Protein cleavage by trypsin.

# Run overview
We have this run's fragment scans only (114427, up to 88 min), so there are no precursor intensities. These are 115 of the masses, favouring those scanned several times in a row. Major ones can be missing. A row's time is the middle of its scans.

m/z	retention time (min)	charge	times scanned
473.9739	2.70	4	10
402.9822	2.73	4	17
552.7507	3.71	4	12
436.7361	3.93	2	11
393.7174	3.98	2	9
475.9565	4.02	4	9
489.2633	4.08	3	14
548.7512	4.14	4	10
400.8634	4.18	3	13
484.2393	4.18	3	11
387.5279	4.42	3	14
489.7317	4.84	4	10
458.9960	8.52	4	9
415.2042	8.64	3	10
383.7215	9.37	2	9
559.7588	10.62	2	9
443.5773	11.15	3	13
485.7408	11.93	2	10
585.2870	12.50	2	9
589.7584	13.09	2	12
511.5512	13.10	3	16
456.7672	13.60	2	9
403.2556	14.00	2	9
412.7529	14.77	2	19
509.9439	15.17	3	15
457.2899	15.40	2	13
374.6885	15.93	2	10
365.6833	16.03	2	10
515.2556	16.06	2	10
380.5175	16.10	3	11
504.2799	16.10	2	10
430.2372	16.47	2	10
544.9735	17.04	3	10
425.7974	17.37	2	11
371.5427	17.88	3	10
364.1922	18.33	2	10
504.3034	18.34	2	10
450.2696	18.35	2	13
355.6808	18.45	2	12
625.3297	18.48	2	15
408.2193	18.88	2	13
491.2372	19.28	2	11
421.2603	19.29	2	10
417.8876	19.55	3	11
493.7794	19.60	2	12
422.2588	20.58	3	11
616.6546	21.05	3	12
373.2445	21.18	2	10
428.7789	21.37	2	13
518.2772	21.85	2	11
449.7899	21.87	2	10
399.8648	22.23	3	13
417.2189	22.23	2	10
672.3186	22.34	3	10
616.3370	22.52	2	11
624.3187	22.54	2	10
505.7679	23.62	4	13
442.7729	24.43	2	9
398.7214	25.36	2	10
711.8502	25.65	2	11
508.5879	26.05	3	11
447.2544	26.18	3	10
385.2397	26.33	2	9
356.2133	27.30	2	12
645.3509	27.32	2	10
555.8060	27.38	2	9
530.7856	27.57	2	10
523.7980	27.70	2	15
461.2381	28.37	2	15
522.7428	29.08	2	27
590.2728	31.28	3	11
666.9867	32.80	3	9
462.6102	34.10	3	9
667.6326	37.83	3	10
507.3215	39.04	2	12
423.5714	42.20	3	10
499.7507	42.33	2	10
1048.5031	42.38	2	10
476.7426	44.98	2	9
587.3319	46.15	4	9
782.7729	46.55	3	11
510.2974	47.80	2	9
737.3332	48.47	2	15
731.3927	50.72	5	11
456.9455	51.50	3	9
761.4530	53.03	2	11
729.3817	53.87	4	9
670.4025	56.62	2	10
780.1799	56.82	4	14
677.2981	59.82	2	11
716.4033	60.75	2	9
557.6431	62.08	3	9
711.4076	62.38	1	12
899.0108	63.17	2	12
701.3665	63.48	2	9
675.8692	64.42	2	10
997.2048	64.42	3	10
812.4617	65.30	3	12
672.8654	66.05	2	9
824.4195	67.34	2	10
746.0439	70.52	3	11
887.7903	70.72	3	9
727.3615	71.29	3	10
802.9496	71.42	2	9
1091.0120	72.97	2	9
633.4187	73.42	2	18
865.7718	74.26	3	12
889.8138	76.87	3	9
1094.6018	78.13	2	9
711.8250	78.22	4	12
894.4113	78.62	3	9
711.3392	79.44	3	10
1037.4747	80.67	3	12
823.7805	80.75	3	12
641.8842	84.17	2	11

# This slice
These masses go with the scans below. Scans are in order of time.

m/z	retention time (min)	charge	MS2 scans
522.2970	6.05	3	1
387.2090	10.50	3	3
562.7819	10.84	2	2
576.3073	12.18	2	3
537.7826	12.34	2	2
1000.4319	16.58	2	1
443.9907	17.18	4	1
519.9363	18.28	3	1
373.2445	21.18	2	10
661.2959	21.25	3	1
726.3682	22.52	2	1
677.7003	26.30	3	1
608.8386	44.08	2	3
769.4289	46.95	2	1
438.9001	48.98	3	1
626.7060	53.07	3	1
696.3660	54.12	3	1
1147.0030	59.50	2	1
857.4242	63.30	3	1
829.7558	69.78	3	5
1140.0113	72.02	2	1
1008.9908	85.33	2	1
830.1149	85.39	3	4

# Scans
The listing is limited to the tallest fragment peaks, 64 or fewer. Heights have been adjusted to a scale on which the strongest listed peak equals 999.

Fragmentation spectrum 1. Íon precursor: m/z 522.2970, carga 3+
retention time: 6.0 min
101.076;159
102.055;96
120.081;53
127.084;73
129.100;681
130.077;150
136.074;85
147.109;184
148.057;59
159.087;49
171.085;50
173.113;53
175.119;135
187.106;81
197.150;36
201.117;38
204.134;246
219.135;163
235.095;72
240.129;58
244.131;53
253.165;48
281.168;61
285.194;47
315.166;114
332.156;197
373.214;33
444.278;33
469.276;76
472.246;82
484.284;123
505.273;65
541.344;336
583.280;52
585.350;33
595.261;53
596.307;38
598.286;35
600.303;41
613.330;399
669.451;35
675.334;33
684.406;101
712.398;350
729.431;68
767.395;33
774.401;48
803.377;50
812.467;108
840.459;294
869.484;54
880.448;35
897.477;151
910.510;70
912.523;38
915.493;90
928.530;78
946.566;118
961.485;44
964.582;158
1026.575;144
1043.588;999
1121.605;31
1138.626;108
Peak labels:
* 102.055 = imm(E)
* 175.119 = y1+
* 541.344 = y5+
* 669.451 = y6+
* 767.395 = b7+
* 912.523 = y8+
* 1121.605 = b10+
* 1138.626 = y10+
Assignment: KLNAPENEKPAVVR (tentative)

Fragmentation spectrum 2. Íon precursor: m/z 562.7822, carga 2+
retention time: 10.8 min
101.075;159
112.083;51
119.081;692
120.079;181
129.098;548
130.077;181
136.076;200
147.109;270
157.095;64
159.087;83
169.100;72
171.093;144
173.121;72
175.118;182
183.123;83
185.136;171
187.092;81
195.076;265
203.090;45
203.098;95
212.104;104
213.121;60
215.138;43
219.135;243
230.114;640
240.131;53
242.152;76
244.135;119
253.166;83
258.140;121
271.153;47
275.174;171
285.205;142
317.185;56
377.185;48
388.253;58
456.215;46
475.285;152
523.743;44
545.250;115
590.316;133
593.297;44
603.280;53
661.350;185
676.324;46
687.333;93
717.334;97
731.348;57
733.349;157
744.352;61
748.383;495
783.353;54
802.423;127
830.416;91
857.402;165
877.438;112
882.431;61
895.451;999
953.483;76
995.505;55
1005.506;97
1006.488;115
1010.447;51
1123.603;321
Peak labels:
* 120.079 = imm(F)
* 212.104 = b2-H2O+
* 230.114 = b2+
* 258.140 = y2-NH3+
* 275.174 = y2+
* 377.185 = b3+
* 388.253 = y3+
* 475.285 = y4+
* 590.316 = y5+
* 661.350 = y6+
* 731.348 = y7-NH3+
* 748.383 = y7+
* 877.438 = y8-H2O+
* 895.451 = y8+
* 1005.506 = y9-H2O+
* 1006.488 = y9-NH3+
Assignment: TQFSADSLQK (firm)

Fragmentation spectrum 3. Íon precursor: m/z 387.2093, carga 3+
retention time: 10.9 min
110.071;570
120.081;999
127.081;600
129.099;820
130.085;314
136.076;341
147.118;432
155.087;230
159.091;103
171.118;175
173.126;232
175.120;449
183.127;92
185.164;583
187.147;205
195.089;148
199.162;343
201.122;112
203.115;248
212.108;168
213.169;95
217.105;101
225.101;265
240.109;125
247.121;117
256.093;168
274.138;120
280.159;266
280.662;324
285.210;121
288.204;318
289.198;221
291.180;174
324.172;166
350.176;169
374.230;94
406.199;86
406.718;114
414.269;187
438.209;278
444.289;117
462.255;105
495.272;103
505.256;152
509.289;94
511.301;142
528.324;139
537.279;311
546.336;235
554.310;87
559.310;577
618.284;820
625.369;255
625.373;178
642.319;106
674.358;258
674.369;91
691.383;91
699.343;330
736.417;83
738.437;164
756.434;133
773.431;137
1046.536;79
Peak labels: nothing assigned
Assignment: unidentified

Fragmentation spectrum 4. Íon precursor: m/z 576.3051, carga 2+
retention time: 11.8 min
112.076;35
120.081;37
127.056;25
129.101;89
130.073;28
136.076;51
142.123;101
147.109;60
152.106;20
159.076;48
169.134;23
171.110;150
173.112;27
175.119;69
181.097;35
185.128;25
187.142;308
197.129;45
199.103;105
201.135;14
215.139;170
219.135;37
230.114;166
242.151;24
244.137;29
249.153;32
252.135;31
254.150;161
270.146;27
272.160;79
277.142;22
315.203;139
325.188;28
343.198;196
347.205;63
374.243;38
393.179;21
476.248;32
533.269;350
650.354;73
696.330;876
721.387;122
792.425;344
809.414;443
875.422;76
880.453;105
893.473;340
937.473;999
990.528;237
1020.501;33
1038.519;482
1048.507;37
Peak labels:
* 136.076 = imm(Y)
* 159.076 = TG internal
* 175.119 = y1+
* 185.128 = AI internal
* 187.142 = a2+
* 197.129 = b2-H2O+
* 215.139 = b2+
* 230.114 = TGA internal
* 242.151 = GAI internal
* 254.150 = b3-H2O+
* 272.160 = b3+
* 315.203 = a4+
* 325.188 = b4-H2O+
* 343.198 = b4+
* 347.205 = y3+
* 476.248 = y4+
* 533.269 = y5+
* 696.330 = y6+
* 809.414 = y7+
* 880.453 = y8+
* 937.473 = y9+
* 1038.519 = y10+
Assignment: ITGAIYGEATR (firm)

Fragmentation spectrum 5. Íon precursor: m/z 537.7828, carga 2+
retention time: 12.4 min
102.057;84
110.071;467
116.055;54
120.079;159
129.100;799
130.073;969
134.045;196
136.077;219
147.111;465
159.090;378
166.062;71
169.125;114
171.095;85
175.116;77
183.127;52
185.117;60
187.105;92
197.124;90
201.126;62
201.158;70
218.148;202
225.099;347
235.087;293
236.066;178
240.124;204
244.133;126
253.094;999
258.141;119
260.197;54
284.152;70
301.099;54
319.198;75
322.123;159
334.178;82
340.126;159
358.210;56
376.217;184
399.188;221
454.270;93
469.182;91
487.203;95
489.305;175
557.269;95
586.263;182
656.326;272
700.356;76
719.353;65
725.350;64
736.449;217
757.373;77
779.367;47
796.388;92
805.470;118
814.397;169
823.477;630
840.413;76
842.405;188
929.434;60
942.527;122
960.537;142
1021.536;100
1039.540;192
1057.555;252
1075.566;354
Peak labels:
* 110.071 = imm(H)
* 120.079 = imm(F)
* 147.111 = y1+
* 201.126 = y2-NH3+
* 218.148 = y2+
* 225.099 = a2+
* 253.094 = b2+
* 319.198 = y3+
* 334.178 = SFV internal
* 340.126 = b3+
* 358.210 = y4-H2O+
* 376.217 = y4+
* 469.182 = b4-H2O+
* 489.305 = y5+
* 586.263 = b5+
Assignment: DHSFVLGTAK (firm)

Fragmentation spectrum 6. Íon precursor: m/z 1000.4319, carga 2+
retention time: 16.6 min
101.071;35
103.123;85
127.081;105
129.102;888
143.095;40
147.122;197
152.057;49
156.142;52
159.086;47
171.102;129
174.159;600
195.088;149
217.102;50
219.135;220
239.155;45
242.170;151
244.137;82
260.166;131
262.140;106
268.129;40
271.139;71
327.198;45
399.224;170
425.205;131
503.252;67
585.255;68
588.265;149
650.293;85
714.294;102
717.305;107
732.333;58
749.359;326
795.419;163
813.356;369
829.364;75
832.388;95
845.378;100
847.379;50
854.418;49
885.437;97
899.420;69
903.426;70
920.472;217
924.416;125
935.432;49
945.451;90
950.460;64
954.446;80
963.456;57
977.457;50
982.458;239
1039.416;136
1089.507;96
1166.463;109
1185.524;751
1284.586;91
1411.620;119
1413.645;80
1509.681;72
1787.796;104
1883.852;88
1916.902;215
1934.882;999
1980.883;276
Peak labels:
* 101.071 = imm(Q)
* 129.102 = y1-H2O+
* 195.088 = b2+
* 262.140 = y2+
* 425.205 = y3+
* 585.255 = b5+
* 588.265 = y4+
* 650.293 = b6-CH4SO+
* 714.294 = b6+
* 717.305 = y5+
* 749.359 = b7-CH4SO+
* 813.356 = b7+
* 845.378 = y6+
* 1089.507 = b10-CH4SO+
* 1185.524 = y9+
* 1284.586 = y10+
* 1413.645 = y11+
* 1509.681 = b13-CH4SO+
Assignment: HGM(ox)KDEVPGWQEYYDK with an M+2 precursor (good)

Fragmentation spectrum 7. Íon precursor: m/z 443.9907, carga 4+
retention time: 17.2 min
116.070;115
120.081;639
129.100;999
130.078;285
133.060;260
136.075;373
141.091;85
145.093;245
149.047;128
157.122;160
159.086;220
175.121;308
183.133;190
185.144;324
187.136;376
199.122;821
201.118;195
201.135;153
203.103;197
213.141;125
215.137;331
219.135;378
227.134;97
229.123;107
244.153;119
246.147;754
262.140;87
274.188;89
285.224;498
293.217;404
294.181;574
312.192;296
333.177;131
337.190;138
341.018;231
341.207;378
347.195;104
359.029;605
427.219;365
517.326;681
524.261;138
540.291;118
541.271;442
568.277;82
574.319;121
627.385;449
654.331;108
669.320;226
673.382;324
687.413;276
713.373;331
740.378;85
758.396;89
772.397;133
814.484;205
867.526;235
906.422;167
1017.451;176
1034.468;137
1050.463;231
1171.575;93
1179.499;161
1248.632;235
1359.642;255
Peak labels:
* 175.121 = y1+
* 262.140 = y4-NH3++
* 274.188 = y2+
* 540.291 = y4+
* 654.331 = y5+
* 867.526 = b8+
* 906.422 = y7+
* 1017.451 = y8-NH3+
* 1034.468 = y8+
* 1248.632 = y10+
* 1359.642 = y11-NH3+
Assignment: AVLLQTLQDHNHEVR (good)

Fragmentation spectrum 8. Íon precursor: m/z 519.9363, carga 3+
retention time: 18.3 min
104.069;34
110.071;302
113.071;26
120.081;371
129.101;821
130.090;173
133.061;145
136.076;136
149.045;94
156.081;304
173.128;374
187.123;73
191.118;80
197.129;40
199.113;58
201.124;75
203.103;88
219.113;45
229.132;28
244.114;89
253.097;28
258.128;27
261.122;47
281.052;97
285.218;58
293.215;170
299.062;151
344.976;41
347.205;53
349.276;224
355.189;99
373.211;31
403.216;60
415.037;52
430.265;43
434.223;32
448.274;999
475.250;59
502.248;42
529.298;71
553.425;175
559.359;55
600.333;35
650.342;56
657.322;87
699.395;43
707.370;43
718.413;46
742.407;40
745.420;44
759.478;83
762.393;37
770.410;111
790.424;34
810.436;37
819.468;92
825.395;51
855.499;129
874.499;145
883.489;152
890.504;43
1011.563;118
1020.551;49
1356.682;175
Peak labels:
* 110.071 = imm(H)
* 173.128 = a2+
* 201.124 = b2+
* 229.132 = y2-NH3+
* 347.205 = y3+
* 559.359 = y5+
* 759.478 = y7+
* 874.499 = y8+
* 1011.563 = y9+
* 1356.682 = y12+
Assignment: SIDTEHDSLIVTAR with an M+1 precursor (good)

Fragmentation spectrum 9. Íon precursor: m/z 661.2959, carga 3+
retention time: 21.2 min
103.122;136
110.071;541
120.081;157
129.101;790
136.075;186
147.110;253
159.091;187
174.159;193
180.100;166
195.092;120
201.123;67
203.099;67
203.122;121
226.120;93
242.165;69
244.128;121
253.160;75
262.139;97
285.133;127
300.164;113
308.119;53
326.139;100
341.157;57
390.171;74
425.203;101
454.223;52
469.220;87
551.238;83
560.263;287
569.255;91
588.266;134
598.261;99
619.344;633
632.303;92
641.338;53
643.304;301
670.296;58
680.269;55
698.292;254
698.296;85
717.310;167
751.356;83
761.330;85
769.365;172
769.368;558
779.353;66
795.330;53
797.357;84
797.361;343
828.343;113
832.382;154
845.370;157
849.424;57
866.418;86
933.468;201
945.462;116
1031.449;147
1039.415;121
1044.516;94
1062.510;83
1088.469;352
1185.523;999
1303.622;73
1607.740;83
Peak labels:
* 110.071 = imm(H)
* 129.101 = y1-H2O+
* 136.075 = imm(Y)
* 159.091 = imm(W)
* 244.128 = y2-H2O+
* 262.139 = y2+
* 285.133 = b5++
* 308.119 = b3-H2O+
* 425.203 = y3+
* 454.223 = b4+
* 469.220 = PGWQ internal
* 551.238 = b5-H2O+
* 560.263 = b10-H2O++
* 569.255 = b5+
* 588.266 = y4+
* 598.261 = PGWQE internal
* 670.296 = a6+
* 698.292 = b6+
* 717.310 = y5+
* 761.330 = PGWQEY internal
* 769.368 = a7+
* 779.353 = b13++
* 797.361 = b7+
* 828.343 = y6-NH3+
* 845.370 = y6+
* 1031.449 = y7+
* 1088.469 = y8+
* 1185.523 = y9+
Assignment: HGMKDEVPGWQEYYDK (firm)

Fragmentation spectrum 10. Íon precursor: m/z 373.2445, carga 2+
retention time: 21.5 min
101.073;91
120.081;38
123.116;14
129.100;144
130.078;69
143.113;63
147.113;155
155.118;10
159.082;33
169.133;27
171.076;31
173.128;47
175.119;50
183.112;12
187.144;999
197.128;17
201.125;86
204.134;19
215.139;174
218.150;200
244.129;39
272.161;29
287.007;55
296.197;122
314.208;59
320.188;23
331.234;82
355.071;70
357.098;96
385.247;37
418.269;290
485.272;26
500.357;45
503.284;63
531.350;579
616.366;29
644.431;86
Peak labels:
* 147.113 = y1+
* 187.144 = a2+
* 197.128 = b2-H2O+
* 201.125 = y2-NH3+
* 215.139 = b2+
* 218.150 = y2+
* 272.161 = SLA internal
* 314.208 = y3-NH3+
* 331.234 = y3+
* 385.247 = ISLA internal
* 418.269 = y4+
* 531.350 = y5+
* 644.431 = y6+
Assignment: TLISLAK (good)

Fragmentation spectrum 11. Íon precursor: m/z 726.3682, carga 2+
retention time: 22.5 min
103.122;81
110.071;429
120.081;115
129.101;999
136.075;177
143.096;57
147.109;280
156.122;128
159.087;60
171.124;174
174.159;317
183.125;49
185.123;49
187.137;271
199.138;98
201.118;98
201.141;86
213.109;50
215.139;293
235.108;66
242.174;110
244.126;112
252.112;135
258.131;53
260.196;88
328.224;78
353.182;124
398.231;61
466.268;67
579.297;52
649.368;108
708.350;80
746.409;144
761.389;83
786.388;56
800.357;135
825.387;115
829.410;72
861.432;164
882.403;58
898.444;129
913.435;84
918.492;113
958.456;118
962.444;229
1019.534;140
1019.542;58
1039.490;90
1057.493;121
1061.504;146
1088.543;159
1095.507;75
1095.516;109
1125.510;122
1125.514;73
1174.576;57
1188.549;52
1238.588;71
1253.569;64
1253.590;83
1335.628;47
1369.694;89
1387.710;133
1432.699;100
Peak labels:
* 110.071 = imm(H)
* 129.101 = y1-H2O+
* 136.075 = imm(Y)
* 215.139 = a2+
* 260.196 = y2+
* 328.224 = a3+
* 829.410 = y6+
* 882.403 = b7-H2O+
* 958.456 = y7+
* 1095.507 = y8+
Assignment: ELLHEYDYQIK with an M+1 precursor (fair)

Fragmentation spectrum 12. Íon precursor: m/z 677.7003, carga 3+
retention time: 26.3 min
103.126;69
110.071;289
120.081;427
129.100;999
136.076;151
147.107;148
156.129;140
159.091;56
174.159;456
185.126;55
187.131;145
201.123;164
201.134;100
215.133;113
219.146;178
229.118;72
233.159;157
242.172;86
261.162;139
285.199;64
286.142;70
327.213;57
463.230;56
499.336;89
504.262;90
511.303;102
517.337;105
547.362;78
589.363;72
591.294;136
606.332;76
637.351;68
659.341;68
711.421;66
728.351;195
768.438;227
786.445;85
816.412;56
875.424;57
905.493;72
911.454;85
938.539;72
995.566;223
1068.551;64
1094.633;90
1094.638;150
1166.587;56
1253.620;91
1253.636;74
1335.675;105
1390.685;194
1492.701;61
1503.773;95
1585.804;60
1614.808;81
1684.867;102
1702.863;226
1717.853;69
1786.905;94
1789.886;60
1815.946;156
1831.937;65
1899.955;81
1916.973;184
Peak labels:
* 110.071 = imm(H)
* 286.142 = DAV internal
* 768.438 = y7-H2O+
* 786.445 = y7+
* 816.412 = y14++
* 905.493 = y8-H2O+
* 1166.587 = y10+
* 1253.620 = y11+
* 1390.685 = y12+
* 1503.773 = y13+
* 1614.808 = y14-NH3+
* 1684.867 = y15-H2O+
* 1702.863 = y15+
* 1815.946 = y16+
* 1899.955 = y17-NH3+
* 1916.973 = y17+
Assignment: ITLAQIHSNEHDAVNLVR with an M+1 precursor (firm)

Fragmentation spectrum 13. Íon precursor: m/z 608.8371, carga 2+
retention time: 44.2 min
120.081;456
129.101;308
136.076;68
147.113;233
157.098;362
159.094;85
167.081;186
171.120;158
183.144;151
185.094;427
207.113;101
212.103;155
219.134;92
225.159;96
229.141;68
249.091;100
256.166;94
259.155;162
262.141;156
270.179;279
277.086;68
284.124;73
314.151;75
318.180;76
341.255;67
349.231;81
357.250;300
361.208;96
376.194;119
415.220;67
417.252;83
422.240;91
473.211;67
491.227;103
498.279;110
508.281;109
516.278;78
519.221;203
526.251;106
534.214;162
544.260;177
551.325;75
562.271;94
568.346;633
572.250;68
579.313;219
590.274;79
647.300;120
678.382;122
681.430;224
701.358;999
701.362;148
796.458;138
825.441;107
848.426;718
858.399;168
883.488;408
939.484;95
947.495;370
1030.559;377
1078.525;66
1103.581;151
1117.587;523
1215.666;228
Peak labels:
* 120.081 = imm(F)
* 256.166 = GVV internal
* 270.179 = b3+
* 376.194 = y3+
* 473.211 = y4-H2O+
* 701.358 = y6+
* 848.426 = y7+
* 947.495 = y8+
* 1103.581 = y10+
Assignment: IGVVFPIDNSR (firm)

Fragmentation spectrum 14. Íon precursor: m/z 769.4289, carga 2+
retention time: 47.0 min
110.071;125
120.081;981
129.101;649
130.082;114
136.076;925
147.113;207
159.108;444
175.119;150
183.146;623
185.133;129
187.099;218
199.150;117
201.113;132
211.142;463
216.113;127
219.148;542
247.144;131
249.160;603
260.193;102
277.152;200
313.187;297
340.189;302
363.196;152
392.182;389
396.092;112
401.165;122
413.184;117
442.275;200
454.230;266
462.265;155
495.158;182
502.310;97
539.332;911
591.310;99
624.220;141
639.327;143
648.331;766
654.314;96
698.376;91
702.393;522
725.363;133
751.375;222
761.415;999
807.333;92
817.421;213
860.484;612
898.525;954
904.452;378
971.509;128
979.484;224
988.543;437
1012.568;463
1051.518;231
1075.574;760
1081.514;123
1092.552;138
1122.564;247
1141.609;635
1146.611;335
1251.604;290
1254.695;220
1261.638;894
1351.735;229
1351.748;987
Peak labels:
* 129.101 = y1-H2O+
* 147.113 = y1+
* 340.189 = PLE internal
* 454.230 = PLEN internal
* 898.525 = y8+
* 1012.568 = y9+
* 1141.609 = y10+
* 1254.695 = y11+
* 1261.638 = b12-NH3+
* 1351.748 = y12+
Assignment: SVPLENPAEVELLK (firm)

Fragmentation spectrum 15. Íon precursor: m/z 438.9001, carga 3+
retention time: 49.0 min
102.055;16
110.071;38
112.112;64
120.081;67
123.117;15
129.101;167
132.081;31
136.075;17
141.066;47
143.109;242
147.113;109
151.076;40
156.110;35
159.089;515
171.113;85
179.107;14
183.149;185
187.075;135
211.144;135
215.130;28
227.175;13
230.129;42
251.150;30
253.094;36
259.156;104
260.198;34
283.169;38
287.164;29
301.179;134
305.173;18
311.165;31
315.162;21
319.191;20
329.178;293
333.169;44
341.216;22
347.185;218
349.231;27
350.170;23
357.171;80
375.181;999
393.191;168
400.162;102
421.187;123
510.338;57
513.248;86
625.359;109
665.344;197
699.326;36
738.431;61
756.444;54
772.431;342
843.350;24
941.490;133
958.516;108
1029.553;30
Peak labels:
* 110.071 = imm(H)
* 120.081 = imm(F)
* 129.101 = y1-H2O+
* 147.113 = y1+
* 171.113 = b2+
* 260.198 = y2+
* 357.171 = b4+
* 400.162 = FDH internal
* 510.338 = y4+
* 513.248 = FDHI internal
* 625.359 = y5+
* 772.431 = y6+
* 941.490 = y7-NH3+
* 958.516 = y7+
* 1029.553 = y8+
Assignment: VADAWFDHILK (firm)

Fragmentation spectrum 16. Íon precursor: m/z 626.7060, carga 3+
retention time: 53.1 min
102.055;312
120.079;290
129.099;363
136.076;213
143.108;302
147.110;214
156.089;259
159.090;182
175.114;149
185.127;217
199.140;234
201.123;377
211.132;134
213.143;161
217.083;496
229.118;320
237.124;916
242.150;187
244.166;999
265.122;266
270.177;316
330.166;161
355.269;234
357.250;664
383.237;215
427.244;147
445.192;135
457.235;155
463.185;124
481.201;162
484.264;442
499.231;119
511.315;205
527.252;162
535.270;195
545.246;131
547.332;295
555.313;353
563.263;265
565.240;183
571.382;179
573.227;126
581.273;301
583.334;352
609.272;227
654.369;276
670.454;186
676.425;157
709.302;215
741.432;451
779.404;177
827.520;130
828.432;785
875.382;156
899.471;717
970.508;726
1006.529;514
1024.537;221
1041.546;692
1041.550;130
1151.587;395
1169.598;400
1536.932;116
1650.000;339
Peak labels:
* 102.055 = a1+
* 201.123 = a2+
* 229.118 = b2+
* 242.150 = GLA internal
* 357.250 = y3+
* 484.264 = b9++
* 571.382 = y5+
* 654.369 = b13++
* 670.454 = y6+
* 779.404 = b7-H2O+
* 1006.529 = b10-H2O+
* 1024.537 = b10+
* 1650.000 = y16+
Assignment: EVLSRPDLGGLAVTIPLK (good)

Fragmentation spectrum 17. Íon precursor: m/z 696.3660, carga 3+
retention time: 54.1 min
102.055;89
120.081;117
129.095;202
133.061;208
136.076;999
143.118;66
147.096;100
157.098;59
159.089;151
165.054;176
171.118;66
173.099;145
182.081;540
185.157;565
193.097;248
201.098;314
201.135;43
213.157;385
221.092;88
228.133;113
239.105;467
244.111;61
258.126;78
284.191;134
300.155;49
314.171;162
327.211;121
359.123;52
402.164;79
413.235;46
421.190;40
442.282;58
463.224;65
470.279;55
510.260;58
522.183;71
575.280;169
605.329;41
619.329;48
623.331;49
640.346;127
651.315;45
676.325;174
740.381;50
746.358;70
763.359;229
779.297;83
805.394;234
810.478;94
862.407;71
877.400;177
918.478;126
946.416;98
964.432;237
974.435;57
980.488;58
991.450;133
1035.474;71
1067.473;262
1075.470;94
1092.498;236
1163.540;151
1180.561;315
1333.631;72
Peak labels:
* 102.055 = imm(E)
* 314.171 = b3+
* 402.164 = TGDQ internal
* 413.235 = b4+
* 510.260 = b5-NH3+
* 575.280 = y5+
* 623.331 = b6-NH3+
* 676.325 = y6+
* 763.359 = y7+
* 810.478 = b8+
* 877.400 = y8+
* 946.416 = y9-H2O+
* 964.432 = y9+
* 1035.474 = y10+
* 1075.470 = y11-NH3+
* 1092.498 = y11+
* 1163.540 = y12+
* 1333.631 = y14+
Assignment: AELVNLIGLAGASNSTGDQQK with an M+1 precursor (firm)

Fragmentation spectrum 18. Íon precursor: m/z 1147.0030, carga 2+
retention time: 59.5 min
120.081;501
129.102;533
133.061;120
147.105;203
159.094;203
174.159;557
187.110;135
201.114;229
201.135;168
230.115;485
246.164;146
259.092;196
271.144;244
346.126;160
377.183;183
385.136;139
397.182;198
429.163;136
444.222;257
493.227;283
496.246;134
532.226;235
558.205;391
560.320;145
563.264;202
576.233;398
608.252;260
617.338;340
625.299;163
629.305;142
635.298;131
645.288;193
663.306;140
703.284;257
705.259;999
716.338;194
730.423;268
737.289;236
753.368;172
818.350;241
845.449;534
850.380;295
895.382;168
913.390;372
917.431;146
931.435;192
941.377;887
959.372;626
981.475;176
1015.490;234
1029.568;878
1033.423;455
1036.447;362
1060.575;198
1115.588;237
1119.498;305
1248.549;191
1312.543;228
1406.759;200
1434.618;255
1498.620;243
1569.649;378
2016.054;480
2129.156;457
Peak labels:
* 120.081 = imm(F)
* 129.102 = y1-H2O+
* 159.094 = imm(W)
* 444.222 = b5-H2O+
* 493.227 = y5+
* 608.252 = y6+
* 625.299 = b6+
* 737.289 = y7+
* 850.380 = y8+
* 981.475 = b9+
* 1036.447 = y10+
* 1312.543 = y12+
* 1498.620 = y13+
* 1569.649 = y14+
Assignment: SLFGGYVAWEM(ox)GELEDGSDSK (good)

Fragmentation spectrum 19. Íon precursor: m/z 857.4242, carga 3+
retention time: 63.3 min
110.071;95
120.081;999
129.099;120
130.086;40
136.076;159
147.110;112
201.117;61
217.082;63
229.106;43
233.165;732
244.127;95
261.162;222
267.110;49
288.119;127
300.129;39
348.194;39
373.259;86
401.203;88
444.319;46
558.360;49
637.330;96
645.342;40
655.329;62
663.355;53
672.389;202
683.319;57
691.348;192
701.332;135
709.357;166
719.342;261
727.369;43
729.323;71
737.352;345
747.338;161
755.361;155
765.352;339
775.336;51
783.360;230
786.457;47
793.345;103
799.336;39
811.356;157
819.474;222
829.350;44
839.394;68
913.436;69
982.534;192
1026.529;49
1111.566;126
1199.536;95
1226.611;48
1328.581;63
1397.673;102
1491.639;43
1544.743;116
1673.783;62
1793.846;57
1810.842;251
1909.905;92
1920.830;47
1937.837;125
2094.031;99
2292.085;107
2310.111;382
Peak labels:
* 110.071 = imm(H)
* 120.081 = imm(F)
* 130.086 = y1-NH3+
* 136.076 = imm(Y)
* 217.082 = SE internal
* 233.165 = a2+
* 261.162 = b2+
* 267.110 = HE internal
* 288.119 = SEA internal
* 300.129 = NNA internal
* 348.194 = b3+
* 401.203 = LSEA internal
* 444.319 = y4+
* 558.360 = y5+
* 819.474 = y7+
* 982.534 = y8+
* 1026.529 = b9+
* 1226.611 = y10+
* 1397.673 = y12+
* 1544.743 = y13+
* 1673.783 = y14+
* 1810.842 = y15+
* 1909.905 = y16+
* 2094.031 = y18+
* 2292.085 = y20-H2O+
* 2310.111 = y20+
Assignment: FLSEAIVHEFGNDEYFNNALLK (firm)

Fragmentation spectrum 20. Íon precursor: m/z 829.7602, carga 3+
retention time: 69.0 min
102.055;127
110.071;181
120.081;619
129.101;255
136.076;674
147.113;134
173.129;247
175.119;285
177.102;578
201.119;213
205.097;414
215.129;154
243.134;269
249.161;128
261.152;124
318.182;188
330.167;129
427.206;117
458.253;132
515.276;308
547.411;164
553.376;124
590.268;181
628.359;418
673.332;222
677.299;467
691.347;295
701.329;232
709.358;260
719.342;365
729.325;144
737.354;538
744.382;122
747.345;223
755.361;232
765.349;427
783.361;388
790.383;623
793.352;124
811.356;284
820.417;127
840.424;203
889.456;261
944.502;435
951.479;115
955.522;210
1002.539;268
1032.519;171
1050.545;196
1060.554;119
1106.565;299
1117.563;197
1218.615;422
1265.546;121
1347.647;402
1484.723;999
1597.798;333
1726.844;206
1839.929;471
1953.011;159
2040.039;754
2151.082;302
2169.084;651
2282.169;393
Peak labels:
* 102.055 = imm(E)
* 110.071 = imm(H)
* 120.081 = imm(F)
* 136.076 = imm(Y)
* 175.119 = y1+
* 177.102 = a2+
* 205.097 = b2+
* 243.134 = LE internal
* 318.182 = b3+
* 330.167 = LES internal
* 427.206 = y3+
* 590.268 = y4+
* 677.299 = y5+
* 790.383 = y6+
* 889.456 = b8+
* 1002.539 = b9+
* 1117.563 = y9+
* 1218.615 = y10+
* 1347.647 = y11+
* 1484.723 = b13+
* 1597.798 = b14+
* 1726.844 = y14+
* 1839.929 = y15+
* 1953.011 = y16+
* 2040.039 = y17+
* 2151.082 = y18-H2O+
* 2169.084 = y18+
* 2282.169 = y19+
Assignment: GFLESILELHETDLVLSYHDR with an M+1 precursor (firm)

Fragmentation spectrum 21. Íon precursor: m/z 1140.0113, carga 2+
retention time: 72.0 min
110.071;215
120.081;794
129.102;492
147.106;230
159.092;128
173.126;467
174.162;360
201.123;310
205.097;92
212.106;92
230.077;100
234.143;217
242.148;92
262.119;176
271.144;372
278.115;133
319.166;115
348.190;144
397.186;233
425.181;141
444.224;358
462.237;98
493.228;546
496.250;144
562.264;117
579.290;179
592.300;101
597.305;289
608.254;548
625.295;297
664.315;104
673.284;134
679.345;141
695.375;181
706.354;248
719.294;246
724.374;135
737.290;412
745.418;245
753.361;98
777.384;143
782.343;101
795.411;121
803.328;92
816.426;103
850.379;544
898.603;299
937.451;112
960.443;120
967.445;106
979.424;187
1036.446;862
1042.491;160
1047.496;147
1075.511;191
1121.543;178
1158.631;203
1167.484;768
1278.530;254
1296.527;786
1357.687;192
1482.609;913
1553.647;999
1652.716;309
Peak labels:
* 120.081 = imm(F)
* 129.102 = y1-H2O+
* 159.092 = imm(W)
* 173.126 = a2+
* 201.123 = b2+
* 205.097 = FG internal
* 234.143 = y2+
* 262.119 = FGG internal
* 278.115 = GGY internal
* 348.190 = b3+
* 425.181 = FGGY internal
* 444.224 = b5-H2O+
* 462.237 = b5+
* 493.228 = y5+
* 597.305 = a6+
* 608.254 = y6+
* 625.295 = b6+
* 706.354 = b7-H2O+
* 719.294 = y7-H2O+
* 724.374 = b7+
* 737.290 = y7+
* 777.384 = b8-H2O+
* 795.411 = b8+
* 850.379 = y8+
* 979.424 = y9+
* 1036.446 = y10+
* 1167.484 = y11+
* 1278.530 = y12-H2O+
* 1296.527 = y12+
* 1482.609 = y13+
* 1553.647 = y14+
* 1652.716 = y15+
Assignment: SLFGGYVAWEMGELEDGSDSK with an M+2 precursor (firm)

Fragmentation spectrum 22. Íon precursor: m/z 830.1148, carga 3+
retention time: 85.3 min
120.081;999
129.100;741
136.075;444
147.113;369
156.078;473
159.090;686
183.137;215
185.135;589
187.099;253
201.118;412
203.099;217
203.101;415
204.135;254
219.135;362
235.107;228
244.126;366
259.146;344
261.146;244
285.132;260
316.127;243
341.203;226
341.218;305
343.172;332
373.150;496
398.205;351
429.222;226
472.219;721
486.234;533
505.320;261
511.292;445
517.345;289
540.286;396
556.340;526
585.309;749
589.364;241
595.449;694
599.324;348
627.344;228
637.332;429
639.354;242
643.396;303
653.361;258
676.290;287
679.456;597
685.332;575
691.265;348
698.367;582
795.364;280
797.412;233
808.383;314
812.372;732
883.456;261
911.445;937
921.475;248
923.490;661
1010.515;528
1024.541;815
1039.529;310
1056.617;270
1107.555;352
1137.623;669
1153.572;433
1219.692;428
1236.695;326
Peak labels:
* 156.078 = y1+
* 398.205 = y3+
* 511.292 = y4+
* 639.354 = y5+
* 797.412 = b8+
* 923.490 = y8+
* 1024.541 = y9+
* 1039.529 = b10+
* 1137.623 = y10+
* 1153.572 = b11+
* 1219.692 = y11-NH3+
* 1236.695 = y11+
Assignment: IDIPN(deam)GSVLENVVITGNLQILEH (good)

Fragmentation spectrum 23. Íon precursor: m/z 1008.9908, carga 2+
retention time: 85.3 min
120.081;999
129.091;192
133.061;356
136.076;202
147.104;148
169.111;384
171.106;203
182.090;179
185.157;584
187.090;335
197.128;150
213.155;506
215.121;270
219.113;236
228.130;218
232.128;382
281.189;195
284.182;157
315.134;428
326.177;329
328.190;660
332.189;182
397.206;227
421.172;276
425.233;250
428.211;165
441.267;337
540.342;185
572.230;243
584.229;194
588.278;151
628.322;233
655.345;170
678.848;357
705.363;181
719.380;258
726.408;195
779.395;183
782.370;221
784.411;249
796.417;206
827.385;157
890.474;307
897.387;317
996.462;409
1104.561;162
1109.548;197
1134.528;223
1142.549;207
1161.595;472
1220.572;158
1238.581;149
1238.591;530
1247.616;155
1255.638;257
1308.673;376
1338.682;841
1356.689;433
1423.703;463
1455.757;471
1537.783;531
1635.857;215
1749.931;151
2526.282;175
Peak labels:
* 136.076 = imm(Y)
* 572.230 = b6+
* 779.395 = y7+
* 782.370 = b8+
* 897.387 = b9+
* 996.462 = b10+
* 1109.548 = b11+
* 1220.572 = b12-H2O+
* 1238.591 = b12+
Assignment: AVGDNDPLDVLEIGEQVAY (good)

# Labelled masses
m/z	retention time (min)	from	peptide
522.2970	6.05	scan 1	KLNAPENEKPAVVR (uncertain)
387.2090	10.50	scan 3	unlabelled
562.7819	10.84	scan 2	TQFSADSLQK
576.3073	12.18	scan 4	ITGAIYGEATR
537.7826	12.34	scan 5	DHSFVLGTAK
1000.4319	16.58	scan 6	HGM(ox)KDEVPGWQEYYDK with an M+2 precursor
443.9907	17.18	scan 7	AVLLQTLQDHNHEVR
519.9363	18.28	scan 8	SIDTEHDSLIVTAR with an M+1 precursor
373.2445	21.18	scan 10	TLISLAK
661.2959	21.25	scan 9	HGMKDEVPGWQEYYDK
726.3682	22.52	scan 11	ELLHEYDYQIK with an M+1 precursor (uncertain)
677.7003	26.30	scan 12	ITLAQIHSNEHDAVNLVR with an M+1 precursor
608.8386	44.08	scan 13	IGVVFPIDNSR
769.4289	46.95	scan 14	SVPLENPAEVELLK
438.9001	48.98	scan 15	VADAWFDHILK
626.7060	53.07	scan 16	EVLSRPDLGGLAVTIPLK
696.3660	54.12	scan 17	AELVNLIGLAGASNSTGDQQK with an M+1 precursor
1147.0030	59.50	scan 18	SLFGGYVAWEM(ox)GELEDGSDSK
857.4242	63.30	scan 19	FLSEAIVHEFGNDEYFNNALLK
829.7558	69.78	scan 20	GFLESILELHETDLVLSYHDR with an M+1 precursor
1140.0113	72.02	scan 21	SLFGGYVAWEMGELEDGSDSK with an M+2 precursor
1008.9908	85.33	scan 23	AVGDNDPLDVLEIGEQVAY
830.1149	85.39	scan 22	IDIPN(deam)GSVLENVVITGNLQILEH